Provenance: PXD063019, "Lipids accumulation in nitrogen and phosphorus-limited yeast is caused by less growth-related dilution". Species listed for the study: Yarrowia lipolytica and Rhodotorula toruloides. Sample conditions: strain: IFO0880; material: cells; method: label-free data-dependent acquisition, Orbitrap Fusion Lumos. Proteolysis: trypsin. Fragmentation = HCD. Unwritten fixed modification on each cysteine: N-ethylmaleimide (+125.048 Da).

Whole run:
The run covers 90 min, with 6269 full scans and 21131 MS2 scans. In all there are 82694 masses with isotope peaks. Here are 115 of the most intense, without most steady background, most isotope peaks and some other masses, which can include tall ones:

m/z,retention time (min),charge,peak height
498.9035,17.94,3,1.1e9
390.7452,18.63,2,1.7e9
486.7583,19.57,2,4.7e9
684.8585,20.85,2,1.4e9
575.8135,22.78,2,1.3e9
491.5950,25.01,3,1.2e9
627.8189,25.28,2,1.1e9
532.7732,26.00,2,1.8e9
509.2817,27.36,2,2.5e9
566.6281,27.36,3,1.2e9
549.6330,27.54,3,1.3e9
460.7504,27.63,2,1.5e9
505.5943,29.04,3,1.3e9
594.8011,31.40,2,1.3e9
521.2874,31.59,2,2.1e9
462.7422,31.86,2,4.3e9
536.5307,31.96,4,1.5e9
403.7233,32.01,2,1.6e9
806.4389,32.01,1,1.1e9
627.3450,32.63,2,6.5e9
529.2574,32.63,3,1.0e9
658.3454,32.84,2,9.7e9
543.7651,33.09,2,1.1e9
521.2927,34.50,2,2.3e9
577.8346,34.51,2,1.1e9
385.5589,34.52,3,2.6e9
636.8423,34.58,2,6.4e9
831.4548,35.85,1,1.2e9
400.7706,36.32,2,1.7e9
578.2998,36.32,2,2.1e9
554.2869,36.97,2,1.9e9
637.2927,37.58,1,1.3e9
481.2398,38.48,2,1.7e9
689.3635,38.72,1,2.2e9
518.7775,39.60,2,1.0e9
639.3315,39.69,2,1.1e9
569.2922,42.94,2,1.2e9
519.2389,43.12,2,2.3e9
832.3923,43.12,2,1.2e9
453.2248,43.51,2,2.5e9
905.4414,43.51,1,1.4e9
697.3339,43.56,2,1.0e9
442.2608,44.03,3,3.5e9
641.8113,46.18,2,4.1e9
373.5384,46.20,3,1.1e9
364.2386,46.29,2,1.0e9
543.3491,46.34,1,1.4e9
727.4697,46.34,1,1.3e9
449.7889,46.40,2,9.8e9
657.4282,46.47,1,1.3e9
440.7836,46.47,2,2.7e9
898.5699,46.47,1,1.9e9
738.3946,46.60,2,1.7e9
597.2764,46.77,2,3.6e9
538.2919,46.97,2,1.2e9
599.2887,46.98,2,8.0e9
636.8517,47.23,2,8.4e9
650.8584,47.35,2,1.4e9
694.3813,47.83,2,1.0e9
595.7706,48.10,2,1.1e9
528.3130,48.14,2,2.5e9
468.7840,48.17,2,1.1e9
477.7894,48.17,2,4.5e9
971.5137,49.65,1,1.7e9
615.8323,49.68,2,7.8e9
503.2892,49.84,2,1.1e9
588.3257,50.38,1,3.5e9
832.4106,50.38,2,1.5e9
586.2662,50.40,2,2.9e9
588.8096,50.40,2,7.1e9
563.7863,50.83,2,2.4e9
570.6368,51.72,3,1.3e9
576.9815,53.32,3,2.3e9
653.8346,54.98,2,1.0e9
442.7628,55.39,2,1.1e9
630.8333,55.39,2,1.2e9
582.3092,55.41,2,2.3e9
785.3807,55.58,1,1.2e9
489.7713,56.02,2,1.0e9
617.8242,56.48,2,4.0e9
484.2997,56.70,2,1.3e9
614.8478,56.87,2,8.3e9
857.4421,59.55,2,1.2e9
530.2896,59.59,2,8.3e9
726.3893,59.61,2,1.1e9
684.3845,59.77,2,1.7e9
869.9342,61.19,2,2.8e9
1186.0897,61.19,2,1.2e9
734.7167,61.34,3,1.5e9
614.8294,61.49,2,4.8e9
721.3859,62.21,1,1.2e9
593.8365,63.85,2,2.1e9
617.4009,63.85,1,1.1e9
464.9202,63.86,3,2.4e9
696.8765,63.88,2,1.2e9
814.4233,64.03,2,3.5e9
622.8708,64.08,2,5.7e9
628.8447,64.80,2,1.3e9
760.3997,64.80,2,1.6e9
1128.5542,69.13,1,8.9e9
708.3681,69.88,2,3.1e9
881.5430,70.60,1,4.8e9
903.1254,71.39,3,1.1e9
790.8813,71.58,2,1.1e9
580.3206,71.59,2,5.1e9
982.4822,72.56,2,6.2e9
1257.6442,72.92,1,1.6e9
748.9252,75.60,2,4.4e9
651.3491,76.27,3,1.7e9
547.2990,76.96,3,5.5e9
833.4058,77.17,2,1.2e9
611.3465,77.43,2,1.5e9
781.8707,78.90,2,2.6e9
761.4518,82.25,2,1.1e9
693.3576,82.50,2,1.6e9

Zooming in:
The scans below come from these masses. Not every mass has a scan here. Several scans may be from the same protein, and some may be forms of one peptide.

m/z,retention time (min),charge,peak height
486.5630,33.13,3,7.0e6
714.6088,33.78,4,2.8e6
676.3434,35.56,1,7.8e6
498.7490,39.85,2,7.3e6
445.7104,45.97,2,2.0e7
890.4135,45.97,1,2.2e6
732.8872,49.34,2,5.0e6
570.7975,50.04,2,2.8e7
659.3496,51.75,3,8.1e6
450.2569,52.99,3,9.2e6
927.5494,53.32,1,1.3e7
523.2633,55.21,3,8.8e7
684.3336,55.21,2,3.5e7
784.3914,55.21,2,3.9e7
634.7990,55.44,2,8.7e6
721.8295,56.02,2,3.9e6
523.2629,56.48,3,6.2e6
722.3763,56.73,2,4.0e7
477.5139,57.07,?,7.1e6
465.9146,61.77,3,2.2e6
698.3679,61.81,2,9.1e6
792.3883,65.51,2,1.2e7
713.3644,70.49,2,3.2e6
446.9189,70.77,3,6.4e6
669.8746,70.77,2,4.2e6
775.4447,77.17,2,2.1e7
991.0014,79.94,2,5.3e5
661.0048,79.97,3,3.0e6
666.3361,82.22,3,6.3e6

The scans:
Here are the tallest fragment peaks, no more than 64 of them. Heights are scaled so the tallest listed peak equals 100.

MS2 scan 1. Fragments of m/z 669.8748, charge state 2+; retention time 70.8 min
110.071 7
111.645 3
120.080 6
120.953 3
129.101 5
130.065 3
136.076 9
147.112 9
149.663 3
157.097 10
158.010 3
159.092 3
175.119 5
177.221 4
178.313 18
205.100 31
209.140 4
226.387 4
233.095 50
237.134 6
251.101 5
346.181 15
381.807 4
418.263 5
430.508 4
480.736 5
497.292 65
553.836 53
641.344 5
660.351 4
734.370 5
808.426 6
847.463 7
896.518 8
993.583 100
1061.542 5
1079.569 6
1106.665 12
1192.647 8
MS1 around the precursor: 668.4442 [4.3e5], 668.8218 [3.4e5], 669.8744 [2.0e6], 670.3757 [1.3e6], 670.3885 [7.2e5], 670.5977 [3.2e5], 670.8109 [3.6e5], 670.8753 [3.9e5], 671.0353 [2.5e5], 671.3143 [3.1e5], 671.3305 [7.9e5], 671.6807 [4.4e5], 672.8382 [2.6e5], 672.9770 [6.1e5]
Top candidate: TMLPDHILSALK (99%)
Source protein: Histone-fold-containing protein (AAT19DRAFT_14947, A0A2T0A9A7)
Assignments:
mz,ion
993.58,y9
497.29,y9^2+
553.84,y10^2+
233.10,b2
205.10,a2
346.18,b3
1106.67,y10
147.11,y1
896.52,y8
1192.65,b11
110.07,imm(H)
1079.57,b10
1061.54,b10-H2O
129.10,y1-H2O
418.26,y4

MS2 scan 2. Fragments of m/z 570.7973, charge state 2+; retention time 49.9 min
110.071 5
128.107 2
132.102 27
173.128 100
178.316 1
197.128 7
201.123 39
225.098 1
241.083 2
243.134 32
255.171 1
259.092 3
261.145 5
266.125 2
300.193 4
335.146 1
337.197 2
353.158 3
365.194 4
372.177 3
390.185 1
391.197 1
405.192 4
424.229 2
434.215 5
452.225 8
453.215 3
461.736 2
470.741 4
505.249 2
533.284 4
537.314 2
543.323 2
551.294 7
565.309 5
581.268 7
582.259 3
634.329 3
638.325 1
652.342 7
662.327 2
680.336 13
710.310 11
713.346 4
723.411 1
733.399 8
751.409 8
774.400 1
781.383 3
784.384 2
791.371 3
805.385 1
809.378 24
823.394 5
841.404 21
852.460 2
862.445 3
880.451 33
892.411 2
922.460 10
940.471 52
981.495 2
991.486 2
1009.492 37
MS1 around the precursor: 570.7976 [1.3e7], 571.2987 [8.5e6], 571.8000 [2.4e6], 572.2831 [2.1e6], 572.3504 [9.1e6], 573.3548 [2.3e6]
Top candidate: SIVGAHSVEEL (99%)
Source protein: 6-phosphogluconate dehydrogenase, decarboxylating (AAT19DRAFT_15167, A0A2T0A6H7)
Assignments:
mz,ion
173.13,a2
940.47,y9
201.12,b2
1009.49,b10
880.45,b9
243.13,y2-H2O
132.10,y1
841.40,y8
922.46,y9-H2O
733.40,b8-H2O
751.41,b8
652.34,b7
823.39,y8-H2O
261.15,y2
565.31,b6
110.07,imm(H)
365.19,int. VGAH
470.74,y9^2+
300.19,b3
713.35,y6
634.33,b7-H2O
259.09,int. EE
353.16,int. GAHS
862.45,b9-H2O
372.18,y3-H2O
266.13,int. GAH
852.46,a9
784.38,y7
241.08,int. EE-H2O
981.50,a10
991.49,b10-H2O
537.31,a6
505.25,b10^2+
461.74,y9-H2O^2+
390.19,y3
723.41,a8
225.10,int. HS

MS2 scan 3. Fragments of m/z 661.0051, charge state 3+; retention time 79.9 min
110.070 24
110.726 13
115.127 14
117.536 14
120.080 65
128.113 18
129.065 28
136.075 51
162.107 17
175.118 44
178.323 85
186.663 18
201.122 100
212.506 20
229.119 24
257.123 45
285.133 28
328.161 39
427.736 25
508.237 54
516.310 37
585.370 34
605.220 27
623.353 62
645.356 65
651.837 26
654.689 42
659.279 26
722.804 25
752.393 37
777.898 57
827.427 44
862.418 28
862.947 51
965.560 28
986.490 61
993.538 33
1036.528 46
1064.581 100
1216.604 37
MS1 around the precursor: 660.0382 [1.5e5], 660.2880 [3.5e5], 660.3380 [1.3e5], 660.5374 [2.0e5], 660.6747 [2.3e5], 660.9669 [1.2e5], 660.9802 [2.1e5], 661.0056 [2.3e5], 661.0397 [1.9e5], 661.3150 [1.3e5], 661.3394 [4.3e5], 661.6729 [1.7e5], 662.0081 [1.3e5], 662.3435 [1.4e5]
Top candidate: AGQAVDDFIAQLEPHLEK (90%)
Source protein: 6-phosphogluconate dehydrogenase, decarboxylating (AAT19DRAFT_15167, A0A2T0A6H7)
Assignments:
mz,ion
1064.58,y9
120.08,imm(F)
623.35,y5
777.90,y13^2+
862.95,y15^2+
257.12,b3
827.43,y14^2+
328.16,b4
752.39,y6
993.54,y8
129.07,b2
110.07,imm(H)

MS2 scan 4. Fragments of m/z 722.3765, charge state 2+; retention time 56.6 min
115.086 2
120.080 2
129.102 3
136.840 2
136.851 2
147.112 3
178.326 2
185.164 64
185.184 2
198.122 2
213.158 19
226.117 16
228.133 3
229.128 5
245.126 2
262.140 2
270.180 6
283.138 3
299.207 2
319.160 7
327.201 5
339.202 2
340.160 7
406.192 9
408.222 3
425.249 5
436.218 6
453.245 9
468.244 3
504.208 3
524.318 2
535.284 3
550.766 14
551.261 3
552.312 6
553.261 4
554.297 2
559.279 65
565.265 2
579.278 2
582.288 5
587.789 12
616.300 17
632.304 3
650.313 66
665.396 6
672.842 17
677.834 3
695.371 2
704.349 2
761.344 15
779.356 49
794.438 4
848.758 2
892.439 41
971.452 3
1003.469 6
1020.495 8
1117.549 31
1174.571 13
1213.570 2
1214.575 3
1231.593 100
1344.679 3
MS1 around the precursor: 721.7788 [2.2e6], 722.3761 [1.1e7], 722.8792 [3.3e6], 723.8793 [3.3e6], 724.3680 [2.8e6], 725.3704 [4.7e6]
Top candidate: VIGGPQIEPFSGDK (99%)
Source protein: 6-phosphogluconate dehydrogenase, decarboxylating (AAT19DRAFT_15167, A0A2T0A6H7)
Assignments:
mz,ion
1231.59,y12
650.31,y6
559.28,y10^2+
185.16,a2
779.36,y7
892.44,y8
1117.55,y10
213.16,b2
616.30,y12^2+
672.84,y13^2+
226.12,int. PQ
761.34,y7-H2O
550.77,y10-NH3^2+
1174.57,y11
587.79,y11^2+
406.19,y4
1020.50,y9
340.16,int. GGPQ
319.16,y3
1003.47,y9-NH3
270.18,b3
552.31,b6
665.40,b7
327.20,b4
794.44,b8
553.26,y5
1214.58,y12-NH3
283.14,int. GPQ
129.10,y1-H2O
632.30,y6-H2O
228.13,int. IGG
504.21,int. PFSGD
147.11,y1
1344.68,y13
468.24,int. PQIE
535.28,b6-NH3
299.21,a4
339.20,int. PQI
198.12,int. PQ-CO
120.08,imm(F)
524.32,a6
262.14,y2
245.13,int. PF
579.28,y11-NH3^2+

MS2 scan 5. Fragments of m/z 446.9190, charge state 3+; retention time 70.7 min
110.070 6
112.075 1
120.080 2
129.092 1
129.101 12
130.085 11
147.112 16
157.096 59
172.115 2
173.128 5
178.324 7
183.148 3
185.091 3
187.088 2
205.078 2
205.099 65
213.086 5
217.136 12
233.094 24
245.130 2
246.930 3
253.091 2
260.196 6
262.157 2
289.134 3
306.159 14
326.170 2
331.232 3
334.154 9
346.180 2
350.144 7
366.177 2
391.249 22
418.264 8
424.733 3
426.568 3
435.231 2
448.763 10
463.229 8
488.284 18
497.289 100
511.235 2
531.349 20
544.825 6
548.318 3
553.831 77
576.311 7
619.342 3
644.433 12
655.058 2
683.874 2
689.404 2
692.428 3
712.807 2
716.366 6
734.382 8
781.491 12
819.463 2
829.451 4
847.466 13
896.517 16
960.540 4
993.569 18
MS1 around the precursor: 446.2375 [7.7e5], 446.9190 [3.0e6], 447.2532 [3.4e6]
The same neutral mass as scan 1, in a different charge state and at about the same time. Recurring here: that scan's b2, b3, y1, y4, y8, y9, y9^2+ and y10^2+.
Top candidate: TMLPDHILSALK (99%)
Source protein: Histone-fold-containing protein (AAT19DRAFT_14947, A0A2T0A9A7)
Assignments:
mz,ion
497.29,y9^2+
553.83,y10^2+
205.10,a2
233.09,b2
391.25,y7^2+
531.35,y5
488.28,y9-H2O^2+
993.57,y9
896.52,y8
147.11,y1
217.14,int. ML-CO
644.43,y6
129.10,y1-H2O
781.49,y7
130.09,y1-NH3
448.76,y8^2+
418.26,y4
463.23,int. LPDH
350.14,int. PDH
576.31,int. PDHIL
110.07,imm(H)
544.83,y10-H2O^2+
260.20,y2
213.09,int. PD
331.23,y3
185.09,int. PD-CO
245.13,int. ML
253.09,int. DH
366.18,int. DHI
326.17,int. LPD
346.18,b3

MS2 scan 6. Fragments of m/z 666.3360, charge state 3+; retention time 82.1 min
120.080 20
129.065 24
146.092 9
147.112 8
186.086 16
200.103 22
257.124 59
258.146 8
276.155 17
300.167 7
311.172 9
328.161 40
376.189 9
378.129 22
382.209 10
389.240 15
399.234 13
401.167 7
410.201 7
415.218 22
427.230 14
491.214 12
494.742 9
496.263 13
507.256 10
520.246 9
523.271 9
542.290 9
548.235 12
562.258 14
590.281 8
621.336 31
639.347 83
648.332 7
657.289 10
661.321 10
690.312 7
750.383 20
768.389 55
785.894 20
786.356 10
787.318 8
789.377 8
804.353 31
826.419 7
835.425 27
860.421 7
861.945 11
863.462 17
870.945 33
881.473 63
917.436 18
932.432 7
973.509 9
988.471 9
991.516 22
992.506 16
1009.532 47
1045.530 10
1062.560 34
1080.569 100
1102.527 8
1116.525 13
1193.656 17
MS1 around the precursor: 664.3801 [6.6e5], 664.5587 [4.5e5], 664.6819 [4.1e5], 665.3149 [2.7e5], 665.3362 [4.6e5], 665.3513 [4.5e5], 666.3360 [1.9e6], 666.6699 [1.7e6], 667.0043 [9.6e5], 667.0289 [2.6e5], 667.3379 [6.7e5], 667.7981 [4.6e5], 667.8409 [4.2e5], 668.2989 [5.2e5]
Relative to scan 3, this peptide measures about 15.99 Da heavier. The peaks in common include scan 3's b2, b3 and b4. Shifted by that mass, divided by the ion's charge: scan 3's y5 to 639.35, y6 to 768.39, y8 to 1009.53, y9 to 1080.57, y13^2+ to 785.89.
Top candidate: AGQAVDDFIAQLEPH[+15.9949]LEK (90%)
Source protein: 6-phosphogluconate dehydrogenase, decarboxylating (AAT19DRAFT_15167, A0A2T0A6H7)
Assignments:
mz,ion
1080.57,y9
639.35,y5
881.47,y7
257.12,b3
768.39,y6
1009.53,y8
328.16,b4
1062.56,y9-H2O
870.95,y15^2+
621.34,y5-H2O
804.35,b8
835.43,y14^2+
129.07,b2
378.13,int. DDF
991.52,y8-H2O
200.10,int. QA
750.38,y6-H2O
785.89,y13^2+
120.08,imm(F)
917.44,b9
276.16,y2
1193.66,y10
863.46,y7-H2O
186.09,int. GQ
992.51,y8-NH3
389.24,y3
427.23,b5
496.26,y8-H2O^2+
1116.53,b11
399.23,a5
491.21,int. DDFI
861.95,y15-H2O^2+
657.29,b7
988.47,b10
311.17,y5-H2O^2+
542.29,y4
376.19,y6-NH3^2+
147.11,y1
787.32,b8-NH3
258.15,y2-H2O
410.20,b5-NH3
826.42,y14-H2O^2+
300.17,a4
401.17,int. AVDD

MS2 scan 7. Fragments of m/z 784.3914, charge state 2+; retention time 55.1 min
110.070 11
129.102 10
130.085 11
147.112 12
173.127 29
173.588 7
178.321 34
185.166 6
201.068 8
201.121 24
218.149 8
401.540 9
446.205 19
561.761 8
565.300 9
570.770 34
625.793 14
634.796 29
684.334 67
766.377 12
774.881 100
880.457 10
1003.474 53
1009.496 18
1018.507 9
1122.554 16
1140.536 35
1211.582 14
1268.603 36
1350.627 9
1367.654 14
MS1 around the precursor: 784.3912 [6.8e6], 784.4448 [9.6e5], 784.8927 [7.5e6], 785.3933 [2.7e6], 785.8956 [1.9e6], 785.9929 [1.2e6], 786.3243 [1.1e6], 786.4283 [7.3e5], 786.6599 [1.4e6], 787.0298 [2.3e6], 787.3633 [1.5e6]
Against scan 2, the neutral mass is about 427.19 Da heavier. The peaks in common include that scan's b2, b6, b9 and b10. Shifted by that mass, divided by the ion's charge: scan 2's y6 to 1140.54 (y9 here), y7 to 1211.58 (y10 here), y8 to 1268.60 (y11 here), y9 to 1367.65 (y12 here), y9^2+ to 684.33 (y12^2+ here).
Top candidate: SIVGAHSVEELCAK (99%)
Source protein: 6-phosphogluconate dehydrogenase, decarboxylating (AAT19DRAFT_15167, A0A2T0A6H7)
Assignments:
mz,ion
684.33,y12^2+
1003.47,y8
1268.60,y11
1140.54,y9
570.77,y9^2+
173.13,a2
634.80,y11^2+
201.12,b2
446.21,y3
1009.50,b10
1211.58,y10
1367.65,y12
625.79,y11-H2O^2+
147.11,y1
130.09,y1-NH3
110.07,imm(H)
129.10,y1-H2O
880.46,b9
1350.63,b12
565.30,b6
561.76,y9-H2O^2+
218.15,y2

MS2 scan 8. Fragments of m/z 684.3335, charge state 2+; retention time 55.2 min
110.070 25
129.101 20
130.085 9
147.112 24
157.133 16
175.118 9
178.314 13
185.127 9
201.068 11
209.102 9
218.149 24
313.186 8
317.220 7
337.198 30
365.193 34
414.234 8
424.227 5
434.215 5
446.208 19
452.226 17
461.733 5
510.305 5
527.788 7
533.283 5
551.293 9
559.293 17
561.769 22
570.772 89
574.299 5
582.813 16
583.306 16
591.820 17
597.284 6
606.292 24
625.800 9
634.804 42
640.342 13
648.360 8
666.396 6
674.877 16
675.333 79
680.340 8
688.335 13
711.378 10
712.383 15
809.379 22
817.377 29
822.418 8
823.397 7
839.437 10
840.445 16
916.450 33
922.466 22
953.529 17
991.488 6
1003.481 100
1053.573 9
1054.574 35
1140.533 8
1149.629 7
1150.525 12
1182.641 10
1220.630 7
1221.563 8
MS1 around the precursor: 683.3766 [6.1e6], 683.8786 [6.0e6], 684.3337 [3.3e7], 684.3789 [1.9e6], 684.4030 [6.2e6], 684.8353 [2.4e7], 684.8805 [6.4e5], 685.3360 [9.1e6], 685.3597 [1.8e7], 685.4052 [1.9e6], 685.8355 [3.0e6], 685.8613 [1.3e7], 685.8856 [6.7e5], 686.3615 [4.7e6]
Relative to scan 7, the neutral mass is about 200.12 Da lighter. The two peak together, so the shorter may have broken off the longer in the ion source. Recurring here: scan 7's y1, y2, y3, y8, y9, y9^2+ and y11^2+. Moved by the same mass: that scan's b6 to 365.19 (b4 here), b9 to 680.34 (b7 here), b10 to 809.38 (b8 here), b12 to 1150.53 (b10 here).
Top candidate: VGAHSVEELCAK (99%)
Source protein: 6-phosphogluconate dehydrogenase, decarboxylating (AAT19DRAFT_15167, A0A2T0A6H7)
Assignments:
mz,ion
1003.48,y8
570.77,y9^2+
675.33,prec-H2O^2+
634.80,y11^2+
365.19,b4
916.45,y7
337.20,a4
817.38,y6
110.07,imm(H)
218.15,y2
606.29,y10^2+
147.11,y1
922.47,b9
809.38,b8
561.77,y9-H2O^2+
129.10,a2
446.21,y3
452.23,b5
559.29,y4
688.34,y5
1150.53,b10
551.29,b6
209.10,int. AH
625.80,y11-H2O^2+
130.09,y1-NH3
1140.53,y9
1221.56,b11
680.34,b7
597.28,y10-H2O^2+
434.22,b5-H2O
533.28,b6-H2O
461.73,b9^2+

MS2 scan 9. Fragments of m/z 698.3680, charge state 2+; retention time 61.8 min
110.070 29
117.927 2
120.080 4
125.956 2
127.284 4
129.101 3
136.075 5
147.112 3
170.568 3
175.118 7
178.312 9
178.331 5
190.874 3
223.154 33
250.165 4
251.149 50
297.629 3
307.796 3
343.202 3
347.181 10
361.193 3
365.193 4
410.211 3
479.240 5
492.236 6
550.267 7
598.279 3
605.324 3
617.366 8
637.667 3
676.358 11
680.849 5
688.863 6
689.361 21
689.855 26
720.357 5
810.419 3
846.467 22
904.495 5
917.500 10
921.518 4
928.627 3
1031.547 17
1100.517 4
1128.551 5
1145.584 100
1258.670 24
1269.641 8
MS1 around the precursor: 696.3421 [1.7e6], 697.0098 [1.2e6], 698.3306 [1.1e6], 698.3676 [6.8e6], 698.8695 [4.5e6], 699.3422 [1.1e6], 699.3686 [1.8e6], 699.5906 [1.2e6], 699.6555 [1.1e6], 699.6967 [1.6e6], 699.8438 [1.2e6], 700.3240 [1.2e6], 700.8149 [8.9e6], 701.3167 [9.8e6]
Top candidate: HLNNAGIALMWR (99%)
Source protein: 6-phosphogluconate dehydrogenase, decarboxylating (AAT19DRAFT_15167, A0A2T0A6H7)
Assignments:
mz,ion
1145.58,y10
251.15,b2
223.15,a2
110.07,imm(H)
689.86,prec-NH3^2+
1258.67,y11
846.47,y7
689.36,prec-H2O^2+
1031.55,y9
676.36,y5
917.50,y8
347.18,b3-H2O
175.12,y1
550.27,b5
492.24,y3
1128.55,y10-NH3
479.24,b4
904.50,b9
365.19,b3
605.32,y4
361.19,y2

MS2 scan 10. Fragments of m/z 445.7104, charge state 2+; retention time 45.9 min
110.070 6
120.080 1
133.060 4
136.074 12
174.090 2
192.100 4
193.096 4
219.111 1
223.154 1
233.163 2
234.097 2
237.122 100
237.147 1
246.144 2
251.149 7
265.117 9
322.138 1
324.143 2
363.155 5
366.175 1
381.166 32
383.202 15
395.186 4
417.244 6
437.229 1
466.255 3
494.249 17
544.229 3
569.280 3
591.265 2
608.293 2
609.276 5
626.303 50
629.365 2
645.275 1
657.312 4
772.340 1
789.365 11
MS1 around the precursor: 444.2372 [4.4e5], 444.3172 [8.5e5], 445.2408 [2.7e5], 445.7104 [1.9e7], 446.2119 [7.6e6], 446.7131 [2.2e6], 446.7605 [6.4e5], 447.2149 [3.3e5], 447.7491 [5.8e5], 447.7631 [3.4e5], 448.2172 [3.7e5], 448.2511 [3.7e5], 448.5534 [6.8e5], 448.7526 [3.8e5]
Top candidate: TYGWHLN (99%)
Source protein: 6-phosphogluconate dehydrogenase, decarboxylating (AAT19DRAFT_15167, A0A2T0A6H7)
Assignments:
mz,ion
237.12,a2
626.30,y5
381.17,int. GWH
494.25,int. GWHL
383.20,y3
136.07,imm(Y)
789.37,y6
265.12,b2
251.15,int. HL
110.07,imm(H)
609.28,y5-NH3
395.19,y6^2+
133.06,y1
569.28,y4
544.23,int. YGWH
324.14,int. WH
246.14,y2
223.15,int. HL-CO
366.18,y3-NH3
437.23,int. WHL
645.28,b5
322.14,b3
772.34,y6-NH3

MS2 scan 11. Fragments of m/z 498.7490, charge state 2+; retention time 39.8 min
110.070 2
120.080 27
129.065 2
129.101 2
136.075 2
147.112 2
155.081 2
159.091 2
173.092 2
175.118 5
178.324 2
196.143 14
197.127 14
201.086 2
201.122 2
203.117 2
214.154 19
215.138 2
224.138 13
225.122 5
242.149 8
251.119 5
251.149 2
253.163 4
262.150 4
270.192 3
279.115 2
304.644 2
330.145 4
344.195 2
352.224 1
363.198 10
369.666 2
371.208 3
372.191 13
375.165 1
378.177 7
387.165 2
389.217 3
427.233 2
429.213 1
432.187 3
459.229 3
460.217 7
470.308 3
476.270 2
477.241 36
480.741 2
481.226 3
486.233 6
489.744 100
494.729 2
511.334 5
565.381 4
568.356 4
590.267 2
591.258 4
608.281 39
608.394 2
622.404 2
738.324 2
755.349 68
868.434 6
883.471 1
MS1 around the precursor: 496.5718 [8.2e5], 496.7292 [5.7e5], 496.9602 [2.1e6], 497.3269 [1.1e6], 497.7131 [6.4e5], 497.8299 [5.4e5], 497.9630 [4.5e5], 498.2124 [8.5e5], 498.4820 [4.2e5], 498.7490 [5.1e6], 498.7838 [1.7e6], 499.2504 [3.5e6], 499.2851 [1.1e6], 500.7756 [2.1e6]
Top candidate: QLFMNTSR (99%)
Source protein: Uncharacterized protein (FGENESH: predicted gene_3.598, A0A0K3CGL4)
Assignments:
mz,ion
489.74,prec-H2O^2+
755.35,y6
608.28,y5
477.24,y4
120.08,imm(F)
214.15,a2
372.19,b3-NH3
224.14,b2-H2O
363.20,y3
242.15,b2
378.18,y6^2+
460.22,y4-NH3
868.43,y7
225.12,b2-NH3
251.12,int. FM-CO
175.12,y1
262.15,y2
591.26,y5-NH3
389.22,b3
371.21,b3-H2O
459.23,y4-H2O
369.67,y6-NH3^2+
590.27,y5-H2O
738.32,y6-NH3
279.12,int. FM
304.64,y5^2+

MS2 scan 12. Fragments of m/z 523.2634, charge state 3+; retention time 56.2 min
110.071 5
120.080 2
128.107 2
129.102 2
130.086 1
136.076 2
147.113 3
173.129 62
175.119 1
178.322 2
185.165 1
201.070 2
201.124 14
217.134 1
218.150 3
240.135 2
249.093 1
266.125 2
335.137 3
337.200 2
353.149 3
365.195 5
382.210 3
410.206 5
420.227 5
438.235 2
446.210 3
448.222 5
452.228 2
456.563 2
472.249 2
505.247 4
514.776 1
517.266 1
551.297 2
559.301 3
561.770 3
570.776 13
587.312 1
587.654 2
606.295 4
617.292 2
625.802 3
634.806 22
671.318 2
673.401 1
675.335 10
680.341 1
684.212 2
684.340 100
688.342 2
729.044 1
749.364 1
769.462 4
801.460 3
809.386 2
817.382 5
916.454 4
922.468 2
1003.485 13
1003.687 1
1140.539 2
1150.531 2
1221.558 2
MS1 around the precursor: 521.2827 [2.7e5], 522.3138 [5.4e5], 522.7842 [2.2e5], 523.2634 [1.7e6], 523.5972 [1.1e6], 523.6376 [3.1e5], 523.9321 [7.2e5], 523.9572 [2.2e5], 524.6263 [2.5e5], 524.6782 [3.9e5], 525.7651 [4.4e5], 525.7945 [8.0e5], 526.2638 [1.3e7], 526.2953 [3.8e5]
Same neutral mass as scan 7, in a different charge state. The peaks in common include that scan's y1, y2, y3, y8, y9, y9^2+, y11^2+ and y12^2+.
Top candidate: SIVGAHSVEELCAK (99%)
Source protein: 6-phosphogluconate dehydrogenase, decarboxylating (AAT19DRAFT_15167, A0A2T0A6H7)
Assignments:
mz,ion
684.34,y12^2+
173.13,a2
634.81,y11^2+
201.12,b2
570.78,y9^2+
1003.49,y8
675.34,y12-H2O^2+
817.38,y6
110.07,imm(H)
365.20,int. VGAH
916.45,y7
606.30,y10^2+
625.80,y11-H2O^2+
561.77,y9-H2O^2+
446.21,y3
147.11,y1
559.30,y4
218.15,y2
129.10,y1-H2O
266.13,int. GAH
1140.54,y9
688.34,y5
671.32,y5-NH3
456.56,y12^3+
130.09,y1-NH3
517.27,prec-H2O^3+

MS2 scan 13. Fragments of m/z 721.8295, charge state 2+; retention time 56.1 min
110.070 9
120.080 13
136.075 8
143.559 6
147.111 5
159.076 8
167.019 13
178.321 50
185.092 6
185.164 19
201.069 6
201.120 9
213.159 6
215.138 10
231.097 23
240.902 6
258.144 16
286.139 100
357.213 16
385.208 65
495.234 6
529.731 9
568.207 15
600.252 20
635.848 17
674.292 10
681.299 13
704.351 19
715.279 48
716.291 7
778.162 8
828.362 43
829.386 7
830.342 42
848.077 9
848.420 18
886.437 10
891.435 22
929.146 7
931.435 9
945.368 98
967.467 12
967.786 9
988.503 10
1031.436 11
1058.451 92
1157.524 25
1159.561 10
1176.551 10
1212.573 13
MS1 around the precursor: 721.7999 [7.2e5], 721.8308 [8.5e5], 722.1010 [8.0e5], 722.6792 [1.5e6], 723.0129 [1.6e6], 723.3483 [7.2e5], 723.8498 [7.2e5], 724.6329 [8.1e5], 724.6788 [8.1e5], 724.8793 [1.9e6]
Top candidate: GDIVIDGGNSHFPD (90%)
Source protein: 6-phosphogluconate dehydrogenase, decarboxylating (AAT19DRAFT_15167, A0A2T0A6H7)
Assignments:
mz,ion
286.14,b3
945.37,y9
1058.45,y10
385.21,b4
830.34,y8
1157.52,y11
231.10,y2
185.16,int. IV-CO
357.21,a4
258.14,a3
1212.57,b12
120.08,imm(F)
110.07,imm(H)
529.73,y10^2+
716.29,y6
213.16,int. IV

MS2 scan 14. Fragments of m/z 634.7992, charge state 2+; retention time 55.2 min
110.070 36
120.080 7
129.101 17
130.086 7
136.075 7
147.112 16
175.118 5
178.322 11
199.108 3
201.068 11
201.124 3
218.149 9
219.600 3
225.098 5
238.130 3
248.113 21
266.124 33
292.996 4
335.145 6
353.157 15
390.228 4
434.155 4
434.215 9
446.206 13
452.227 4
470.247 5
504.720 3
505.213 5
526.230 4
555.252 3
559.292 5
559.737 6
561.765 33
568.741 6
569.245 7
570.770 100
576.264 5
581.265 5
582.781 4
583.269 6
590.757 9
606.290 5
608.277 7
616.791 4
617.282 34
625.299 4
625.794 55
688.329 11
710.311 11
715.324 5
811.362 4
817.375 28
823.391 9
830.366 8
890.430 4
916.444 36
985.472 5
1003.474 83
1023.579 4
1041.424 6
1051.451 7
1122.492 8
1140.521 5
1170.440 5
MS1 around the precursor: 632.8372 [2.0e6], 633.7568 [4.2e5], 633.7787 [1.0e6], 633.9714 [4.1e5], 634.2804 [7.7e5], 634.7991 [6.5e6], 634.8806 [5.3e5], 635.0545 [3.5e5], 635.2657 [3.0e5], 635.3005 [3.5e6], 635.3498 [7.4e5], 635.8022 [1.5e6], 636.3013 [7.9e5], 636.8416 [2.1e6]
Relative to scan 8, this peptide measures about 99.07 Da lighter. Shared peaks include that scan's y4, y5, y6, y7, y8, y9, y9^2+ and y10^2+. Moved by the same mass: that scan's b4 to 266.12 (b3 here), b5 to 353.16 (b4 here), b6 to 452.23 (b5 here), b7 to 581.27 (b6 here), b8 to 710.31 (b7 here).
Top candidate: GAHSVEELCAK (99%)
Source protein: 6-phosphogluconate dehydrogenase, decarboxylating (AAT19DRAFT_15167, A0A2T0A6H7)
Assignments:
mz,ion
570.77,y9^2+
1003.47,y8
625.79,prec-H2O^2+
110.07,imm(H)
916.44,y7
561.77,y9-H2O^2+
266.12,b3
817.38,y6
248.11,b3-H2O
129.10,y1-H2O
147.11,y1
353.16,b4
446.21,y3
710.31,b7
688.33,y5
823.39,b8
218.15,y2
434.22,b5-H2O
1122.49,b10
130.09,y1-NH3
1051.45,b9
335.15,b4-H2O
1140.52,y9
559.29,y4
985.47,y8-H2O
225.10,int. HS
606.29,y10^2+
581.27,b6
452.23,b5
526.23,b9^2+
238.13,a3
201.12,y2-NH3

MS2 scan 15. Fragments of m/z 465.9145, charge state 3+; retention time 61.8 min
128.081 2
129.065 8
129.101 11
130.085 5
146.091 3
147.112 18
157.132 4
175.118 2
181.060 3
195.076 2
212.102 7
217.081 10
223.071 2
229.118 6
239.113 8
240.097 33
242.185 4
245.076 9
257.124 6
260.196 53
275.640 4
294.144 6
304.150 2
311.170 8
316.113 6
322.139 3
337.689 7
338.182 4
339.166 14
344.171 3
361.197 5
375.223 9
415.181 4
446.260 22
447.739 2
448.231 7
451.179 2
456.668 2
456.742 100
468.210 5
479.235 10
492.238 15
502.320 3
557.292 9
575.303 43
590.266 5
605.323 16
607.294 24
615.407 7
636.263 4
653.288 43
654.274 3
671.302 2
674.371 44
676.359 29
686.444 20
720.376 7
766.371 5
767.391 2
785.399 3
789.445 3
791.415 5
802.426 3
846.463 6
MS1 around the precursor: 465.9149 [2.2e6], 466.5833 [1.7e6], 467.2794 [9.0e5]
The same neutral mass as scan 9, at another charge and at about the same time. The peaks in common include scan 9's b4, y1, y2, y3, y4, y5 and y7.
Top candidate: HLNNAGIALMWR (99%)
Source protein: 6-phosphogluconate dehydrogenase, decarboxylating (AAT19DRAFT_15167, A0A2T0A6H7)
Assignments:
mz,ion
676.36,y5
607.29,b6
605.32,y4
492.24,y3
479.24,b4
720.38,b7
846.46,y7
791.42,b8
590.27,b6-NH3
361.20,y2
275.64,b5^2+
789.45,y6
344.17,y2-NH3
304.15,b6^2+
175.12,y1

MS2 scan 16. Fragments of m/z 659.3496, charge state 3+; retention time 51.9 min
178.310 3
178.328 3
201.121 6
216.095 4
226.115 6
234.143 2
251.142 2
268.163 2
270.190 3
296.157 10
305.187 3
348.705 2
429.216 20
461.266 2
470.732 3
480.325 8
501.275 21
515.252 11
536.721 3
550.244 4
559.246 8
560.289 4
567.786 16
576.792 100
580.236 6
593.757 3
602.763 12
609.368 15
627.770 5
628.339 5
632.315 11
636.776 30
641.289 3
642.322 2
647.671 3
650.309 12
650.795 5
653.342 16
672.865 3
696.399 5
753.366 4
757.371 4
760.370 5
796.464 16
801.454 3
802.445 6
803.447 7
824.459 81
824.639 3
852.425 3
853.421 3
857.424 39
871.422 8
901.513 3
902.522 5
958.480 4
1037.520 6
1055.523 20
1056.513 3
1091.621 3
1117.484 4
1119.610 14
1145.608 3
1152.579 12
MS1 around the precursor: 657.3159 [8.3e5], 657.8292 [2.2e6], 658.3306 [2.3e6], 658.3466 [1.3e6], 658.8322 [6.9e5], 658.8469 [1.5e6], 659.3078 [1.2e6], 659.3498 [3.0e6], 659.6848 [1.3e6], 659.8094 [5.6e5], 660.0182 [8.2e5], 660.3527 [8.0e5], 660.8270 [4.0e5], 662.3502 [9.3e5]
Top candidate: RLPLESQPPTPQMPATGR (99%)
Source protein: BY PROTMAP: gi|472581536|gb|EMS19270.1| GTPase binding protein Rid1 [Rhodosporidium toruloides NP11] gi|647397011|emb|CDR39778.1| RHTO0S04e09252g1_1 [Rhodosporidium toruloides] (FGENESH: predicted gene_1.374, A0A0K3C6L4)
Assignments:
mz,ion
576.79,y11^2+
824.46,b7
857.42,y8
501.28,y5
429.22,y8^2+
1055.52,y10
567.79,y11-H2O^2+
796.46,a7
653.34,prec-H2O^3+
609.37,b5
1119.61,b10
1152.58,y11
632.32,y6
296.16,int. PPT
480.33,b4
226.12,int. QP
1037.52,y10-H2O
760.37,y7
696.40,b6
958.48,y9
216.10,int. SQ
672.87,b12^2+
470.73,y9-H2O^2+
1091.62,a10
270.19,b2
305.19,b5^2+
251.14,y5^2+
348.71,b6^2+

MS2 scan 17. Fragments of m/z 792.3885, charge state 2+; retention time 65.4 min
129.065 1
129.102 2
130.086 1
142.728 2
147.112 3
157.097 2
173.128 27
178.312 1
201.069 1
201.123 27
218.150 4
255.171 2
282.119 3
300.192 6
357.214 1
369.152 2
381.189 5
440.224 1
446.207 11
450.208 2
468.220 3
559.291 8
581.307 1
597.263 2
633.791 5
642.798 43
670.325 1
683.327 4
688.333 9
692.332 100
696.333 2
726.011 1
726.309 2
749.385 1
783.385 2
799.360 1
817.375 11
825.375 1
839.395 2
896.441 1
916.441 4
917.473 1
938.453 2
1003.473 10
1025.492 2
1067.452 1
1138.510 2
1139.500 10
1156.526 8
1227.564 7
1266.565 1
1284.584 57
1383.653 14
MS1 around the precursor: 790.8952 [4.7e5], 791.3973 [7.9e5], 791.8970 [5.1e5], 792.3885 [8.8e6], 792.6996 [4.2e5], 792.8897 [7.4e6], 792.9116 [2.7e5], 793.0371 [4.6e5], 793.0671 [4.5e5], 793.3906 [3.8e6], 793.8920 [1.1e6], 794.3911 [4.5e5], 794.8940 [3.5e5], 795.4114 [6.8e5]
Against scan 12, the neutral mass is about 15.99 Da heavier. Shared peaks include scan 12's y1, y2, y3, y4, y5, y6, y7 and y8. Moved by the same mass, divided by the ion's charge: that scan's y9 to 1156.53, y11^2+ to 642.80, y12^2+ to 692.33.
Top candidate: SIVGAH[+15.9949]SVEELCAK (90%)
Source protein: 6-phosphogluconate dehydrogenase, decarboxylating (AAT19DRAFT_15167, A0A2T0A6H7)
Assignments:
mz,ion
692.33,y12^2+
1284.58,y11
642.80,y11^2+
173.13,a2
201.12,b2
1383.65,y12
446.21,y3
817.38,y6
1003.47,y8
1139.50,y9-NH3
688.33,y5
559.29,y4
1156.53,y9
1227.56,y10
300.19,b3
633.79,y11-H2O^2+
381.19,int. VGAH[+15.9949]
683.33,y12-H2O^2+
218.15,y2
916.44,y7
282.12,int. GAH[+15.9949]
147.11,y1
450.21,y7-NH3^2+
1138.51,y9-H2O
783.39,prec-H2O^2+
1025.49,b10
129.10,y1-H2O
369.15,int. GAH[+15.9949]S
157.10,int. VG
896.44,b9
357.21,b4
1266.57,y11-H2O
670.33,y5-H2O
799.36,y6-H2O
581.31,b6
130.09,y1-NH3
129.07,int. GA
749.39,b8-H2O

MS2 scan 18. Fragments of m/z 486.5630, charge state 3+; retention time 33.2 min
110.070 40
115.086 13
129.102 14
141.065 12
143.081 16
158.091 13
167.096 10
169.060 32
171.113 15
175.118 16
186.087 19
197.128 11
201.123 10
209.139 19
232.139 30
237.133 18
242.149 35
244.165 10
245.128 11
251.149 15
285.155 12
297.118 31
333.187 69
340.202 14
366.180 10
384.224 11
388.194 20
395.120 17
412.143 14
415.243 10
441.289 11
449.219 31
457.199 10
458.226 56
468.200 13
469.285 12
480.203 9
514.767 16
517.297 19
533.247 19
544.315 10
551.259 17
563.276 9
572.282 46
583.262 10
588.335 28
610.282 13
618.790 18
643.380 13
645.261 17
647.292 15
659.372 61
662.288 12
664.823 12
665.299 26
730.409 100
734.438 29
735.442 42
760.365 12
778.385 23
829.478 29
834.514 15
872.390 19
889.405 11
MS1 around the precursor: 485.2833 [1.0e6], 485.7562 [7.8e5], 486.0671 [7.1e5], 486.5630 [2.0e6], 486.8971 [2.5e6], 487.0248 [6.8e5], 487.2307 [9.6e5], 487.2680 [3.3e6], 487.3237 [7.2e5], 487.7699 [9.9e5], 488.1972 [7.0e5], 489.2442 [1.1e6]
Top candidate: EGQDIHINW[+31.9898]TGR (90%)
Source protein: 6-phosphogluconate dehydrogenase, decarboxylating (AAT19DRAFT_15167, A0A2T0A6H7)
Assignments:
mz,ion
333.19,y3
458.23,y7^2+
572.28,y9^2+
110.07,imm(H)
169.06,b2-H2O
297.12,b3-H2O
449.22,y7-H2O^2+
232.14,y2
665.30,y5
778.39,y6
388.19,b7-H2O^2+
186.09,int. GQ
533.25,y4-H2O
551.26,y4
175.12,y1
514.77,y8^2+
647.29,y5-H2O
251.15,int. IH
412.14,b4-H2O
158.09,y1-NH3
662.29,b6-H2O
760.37,y6-H2O
664.82,y11^2+
889.41,b8-H2O
167.10,y3^2+
583.26,int. HINW[+31.9898]
563.28,y9-H2O^2+

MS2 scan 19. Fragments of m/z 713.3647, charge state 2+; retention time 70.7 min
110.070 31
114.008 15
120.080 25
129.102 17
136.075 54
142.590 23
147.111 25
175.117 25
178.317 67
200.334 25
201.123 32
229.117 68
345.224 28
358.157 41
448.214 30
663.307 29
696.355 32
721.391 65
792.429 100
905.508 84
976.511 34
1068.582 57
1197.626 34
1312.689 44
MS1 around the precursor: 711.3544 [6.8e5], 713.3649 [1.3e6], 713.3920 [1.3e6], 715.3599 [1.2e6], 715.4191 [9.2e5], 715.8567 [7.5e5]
Top candidate: IDEYLAANEFLK (98%)
Source protein: BY PROTMAP: gi|472587431|gb|EMS24930.1| palmitoyl-protein thioesterase [Rhodosporidium toruloides NP11] gi|647401363|emb|CDR47545.1| RHTO0S14e05094g1_1 [Rhodosporidium toruloides] (FGENESH: predicted gene_2.708, A0A0K3C9Y1)
Assignments:
mz,ion
792.43,y7
905.51,y8
229.12,b2
721.39,y6
1068.58,y9
136.08,imm(Y)
358.16,b3
1197.63,y10
201.12,a2
120.08,imm(F)
147.11,y1
129.10,y1-H2O

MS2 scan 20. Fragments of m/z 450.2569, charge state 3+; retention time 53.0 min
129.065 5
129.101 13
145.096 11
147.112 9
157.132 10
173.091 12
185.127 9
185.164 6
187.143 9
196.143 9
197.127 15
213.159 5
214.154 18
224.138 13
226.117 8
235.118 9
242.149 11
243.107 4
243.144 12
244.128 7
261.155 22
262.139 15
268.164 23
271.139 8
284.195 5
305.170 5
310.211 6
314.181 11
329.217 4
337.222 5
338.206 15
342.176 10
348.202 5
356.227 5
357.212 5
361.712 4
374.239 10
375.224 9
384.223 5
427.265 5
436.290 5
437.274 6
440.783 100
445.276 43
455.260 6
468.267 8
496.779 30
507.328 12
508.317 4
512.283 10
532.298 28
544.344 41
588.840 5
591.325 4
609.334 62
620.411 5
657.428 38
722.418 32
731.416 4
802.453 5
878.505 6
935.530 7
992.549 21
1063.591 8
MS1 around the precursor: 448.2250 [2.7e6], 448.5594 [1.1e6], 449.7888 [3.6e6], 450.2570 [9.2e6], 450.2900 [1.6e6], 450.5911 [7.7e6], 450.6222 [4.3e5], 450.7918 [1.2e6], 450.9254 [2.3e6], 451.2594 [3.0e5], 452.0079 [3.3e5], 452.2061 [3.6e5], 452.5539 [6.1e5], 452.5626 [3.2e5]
Top candidate: no confident match

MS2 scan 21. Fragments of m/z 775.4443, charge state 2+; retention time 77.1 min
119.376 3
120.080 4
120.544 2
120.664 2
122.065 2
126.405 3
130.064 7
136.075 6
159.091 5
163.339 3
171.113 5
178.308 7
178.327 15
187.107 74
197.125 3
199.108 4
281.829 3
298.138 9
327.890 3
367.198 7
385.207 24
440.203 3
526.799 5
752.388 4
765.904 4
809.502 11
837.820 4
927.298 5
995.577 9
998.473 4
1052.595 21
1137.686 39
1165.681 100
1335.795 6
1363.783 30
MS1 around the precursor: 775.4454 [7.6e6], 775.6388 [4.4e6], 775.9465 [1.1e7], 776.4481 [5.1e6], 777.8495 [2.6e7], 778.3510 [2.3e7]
Top candidate: RIVAQGALWGIPTPA (90%)
Source protein: 6-phosphogluconate dehydrogenase, decarboxylating (AAT19DRAFT_15167, A0A2T0A6H7)
Assignments:
mz,ion
1165.68,b11
187.11,y2
1137.69,a11
1363.78,b13
385.21,y4
1052.60,b10
809.50,b8
995.58,b9
367.20,y4-H2O
1335.80,a13
526.80,b10^2+
159.09,imm(W)
171.11,int. VA
199.11,int. PT

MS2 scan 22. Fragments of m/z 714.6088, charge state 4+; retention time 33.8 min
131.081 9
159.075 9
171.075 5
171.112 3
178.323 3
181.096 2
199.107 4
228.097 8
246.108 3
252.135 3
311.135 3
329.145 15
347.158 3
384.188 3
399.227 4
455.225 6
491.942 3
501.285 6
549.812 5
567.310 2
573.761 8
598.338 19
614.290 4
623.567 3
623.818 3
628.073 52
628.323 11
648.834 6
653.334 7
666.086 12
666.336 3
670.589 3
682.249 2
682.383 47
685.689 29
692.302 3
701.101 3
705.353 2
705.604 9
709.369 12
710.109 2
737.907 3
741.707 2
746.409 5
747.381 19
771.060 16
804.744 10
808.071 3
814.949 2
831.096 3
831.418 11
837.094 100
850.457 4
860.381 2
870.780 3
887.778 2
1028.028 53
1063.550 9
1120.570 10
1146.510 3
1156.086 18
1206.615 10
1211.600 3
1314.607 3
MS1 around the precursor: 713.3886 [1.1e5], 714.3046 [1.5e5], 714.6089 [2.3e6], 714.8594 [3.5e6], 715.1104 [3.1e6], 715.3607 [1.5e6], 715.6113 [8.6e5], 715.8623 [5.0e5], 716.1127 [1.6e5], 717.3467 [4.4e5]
Top candidate: SASTPTANAPEEAHQPAPPPPPAPPNRR (99%)
Source protein: BY PROTMAP: gi|472588648|gb|EMS26120.1| DUF1752 family protein [Rhodosporidium toruloides NP11] gi|647396437|emb|CDR38637.1| RHTO0S03e11628g1_1 [Rhodosporidium toruloides] (FGENESH: predicted gene_17.64, A0A0K3CS61)
Assignments:
mz,ion
837.09,y24^3+
1028.03,y19^2+
682.38,y13^2+
685.69,y19^3+
598.34,y11^2+
747.38,y21^3+
1156.09,y22^2+
771.06,y22^3+
329.15,b4-H2O
709.37,y20^3+
804.74,y23^3+
1120.57,y21^2+
1206.62,y23^2+
131.08,a2
1063.55,y20^2+
159.08,b2
228.10,b3-H2O
653.33,y18^3+
501.29,y9^2+
455.23,int. PTANA
549.81,y10^2+
746.41,y14^2+
850.46,y16^2+
199.11,int. TP
399.23,y11^3+
246.11,b3
384.19,int. PTAN
171.11,int. TP-CO
692.30,int. PEEAHQ
347.16,b4
870.78,y25^3+
737.91,y14-NH3^2+
567.31,y16^3+
181.10,int. TP-H2O
814.95,y15^2+
710.11,prec-H2O^4+

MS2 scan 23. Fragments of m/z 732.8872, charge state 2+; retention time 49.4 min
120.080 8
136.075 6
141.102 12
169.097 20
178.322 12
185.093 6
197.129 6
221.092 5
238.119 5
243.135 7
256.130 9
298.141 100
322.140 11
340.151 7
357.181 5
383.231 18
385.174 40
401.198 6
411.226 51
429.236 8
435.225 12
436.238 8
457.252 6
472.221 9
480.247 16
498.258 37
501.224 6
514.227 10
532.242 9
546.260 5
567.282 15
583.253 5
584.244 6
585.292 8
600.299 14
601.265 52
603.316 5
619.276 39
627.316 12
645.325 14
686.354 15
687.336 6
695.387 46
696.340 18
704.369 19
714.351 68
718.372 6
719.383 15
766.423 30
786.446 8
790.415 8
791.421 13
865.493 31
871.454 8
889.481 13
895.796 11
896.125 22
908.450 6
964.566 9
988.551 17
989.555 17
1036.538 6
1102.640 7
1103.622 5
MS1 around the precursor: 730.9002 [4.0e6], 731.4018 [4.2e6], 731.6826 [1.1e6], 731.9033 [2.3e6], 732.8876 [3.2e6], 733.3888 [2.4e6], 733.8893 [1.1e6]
Top candidate: ELEEVVAPPQTPR (65%)
Source protein: BY PROTMAP: gi|472588648|gb|EMS26120.1| DUF1752 family protein [Rhodosporidium toruloides NP11] gi|647396437|emb|CDR38637.1| RHTO0S03e11628g1_1 [Rhodosporidium toruloides] (FGENESH: predicted gene_17.64, A0A0K3CS61), if the peptide is right
Assignments:
mz,ion
695.39,y6
865.49,y8
766.42,y7
600.30,b5
964.57,y9
243.14,b2
501.22,b4
603.32,y11-NH3^2+

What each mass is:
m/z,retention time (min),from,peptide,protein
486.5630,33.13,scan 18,EGQDIHINW[+31.9898]TGR,"6-phosphogluconate dehydrogenase, decarboxylating (A0A2T0A6H7)"
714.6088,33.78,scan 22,SASTPTANAPEEAHQPAPPPPPAPPNRR,BY PROTMAP: gi|472588648|gb|EMS26120.1| DUF1752 family protein [Rhodosporidium toruloides NP11] gi|647396437|emb|CDR38637.1| RHTO0S03e11628g1_1 [Rhodosporidium toruloides] (A0A0K3CS61)
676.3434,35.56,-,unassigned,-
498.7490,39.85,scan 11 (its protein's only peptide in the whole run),QLFMNTSR,Uncharacterized protein (A0A0K3CGL4) (rests on one peptide)
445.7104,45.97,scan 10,TYGWHLN,"6-phosphogluconate dehydrogenase, decarboxylating (A0A2T0A6H7)"
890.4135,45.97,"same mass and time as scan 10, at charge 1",TYGWHLN,"6-phosphogluconate dehydrogenase, decarboxylating (A0A2T0A6H7)"
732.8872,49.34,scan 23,ELEEVVAPPQTPR (uncertain),"BY PROTMAP: gi|472588648|gb|EMS26120.1| DUF1752 family protein [Rhodosporidium toruloides NP11] gi|647396437|emb|CDR38637.1| RHTO0S03e11628g1_1 [Rhodosporidium toruloides] (A0A0K3CS61), if the peptide is right"
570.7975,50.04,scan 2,SIVGAHSVEEL,"6-phosphogluconate dehydrogenase, decarboxylating (A0A2T0A6H7)"
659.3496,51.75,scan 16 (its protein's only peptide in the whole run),RLPLESQPPTPQMPATGR,BY PROTMAP: gi|472581536|gb|EMS19270.1| GTPase binding protein Rid1 [Rhodosporidium toruloides NP11] gi|647397011|emb|CDR39778.1| RHTO0S04e09252g1_1 [Rhodosporidium toruloides] (A0A0K3C6L4) (rests on one peptide)
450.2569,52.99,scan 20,unassigned,-
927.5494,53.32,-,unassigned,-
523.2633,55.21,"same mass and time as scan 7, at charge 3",SIVGAHSVEELCAK,"6-phosphogluconate dehydrogenase, decarboxylating (A0A2T0A6H7)"
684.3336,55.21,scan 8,VGAHSVEELCAK,"6-phosphogluconate dehydrogenase, decarboxylating (A0A2T0A6H7)"
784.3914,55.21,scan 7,SIVGAHSVEELCAK,"6-phosphogluconate dehydrogenase, decarboxylating (A0A2T0A6H7)"
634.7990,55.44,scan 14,GAHSVEELCAK,"6-phosphogluconate dehydrogenase, decarboxylating (A0A2T0A6H7)"
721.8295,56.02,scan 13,GDIVIDGGNSHFPD,"6-phosphogluconate dehydrogenase, decarboxylating (A0A2T0A6H7)"
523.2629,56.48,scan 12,SIVGAHSVEELCAK,"6-phosphogluconate dehydrogenase, decarboxylating (A0A2T0A6H7)"
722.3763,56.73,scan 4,VIGGPQIEPFSGDK,"6-phosphogluconate dehydrogenase, decarboxylating (A0A2T0A6H7)"
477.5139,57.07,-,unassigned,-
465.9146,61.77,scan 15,HLNNAGIALMWR,"6-phosphogluconate dehydrogenase, decarboxylating (A0A2T0A6H7)"
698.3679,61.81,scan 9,HLNNAGIALMWR,"6-phosphogluconate dehydrogenase, decarboxylating (A0A2T0A6H7)"
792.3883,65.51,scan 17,SIVGAH[+15.9949]SVEELCAK,"6-phosphogluconate dehydrogenase, decarboxylating (A0A2T0A6H7)"
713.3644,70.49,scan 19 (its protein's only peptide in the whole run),IDEYLAANEFLK,BY PROTMAP: gi|472587431|gb|EMS24930.1| palmitoyl-protein thioesterase [Rhodosporidium toruloides NP11] gi|647401363|emb|CDR47545.1| RHTO0S14e05094g1_1 [Rhodosporidium toruloides] (A0A0K3C9Y1) (rests on one peptide)
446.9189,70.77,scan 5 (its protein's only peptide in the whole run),TMLPDHILSALK,Histone-fold-containing protein (A0A2T0A9A7) (rests on one peptide)
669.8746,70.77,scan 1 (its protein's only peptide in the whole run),TMLPDHILSALK,Histone-fold-containing protein (A0A2T0A9A7) (rests on one peptide)
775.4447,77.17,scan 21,RIVAQGALWGIPTPA,"6-phosphogluconate dehydrogenase, decarboxylating (A0A2T0A6H7)"
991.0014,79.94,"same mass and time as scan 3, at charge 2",AGQAVDDFIAQLEPHLEK,"6-phosphogluconate dehydrogenase, decarboxylating (A0A2T0A6H7)"
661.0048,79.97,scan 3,AGQAVDDFIAQLEPHLEK,"6-phosphogluconate dehydrogenase, decarboxylating (A0A2T0A6H7)"
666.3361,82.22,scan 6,AGQAVDDFIAQLEPH[+15.9949]LEK,"6-phosphogluconate dehydrogenase, decarboxylating (A0A2T0A6H7)"

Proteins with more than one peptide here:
- Scans 2, 3, 4, 6, 7, 8, 9, 10, 12, 13, 14, 15, 17, 18 and 21: 11 peptides of 6-phosphogluconate dehydrogenase, decarboxylating (AAT19DRAFT_15167, A0A2T0A6H7). These scans cover residues 53-66, 79-110, 304-317, 349-364, 409-423 and 469-480 of its 491 residues.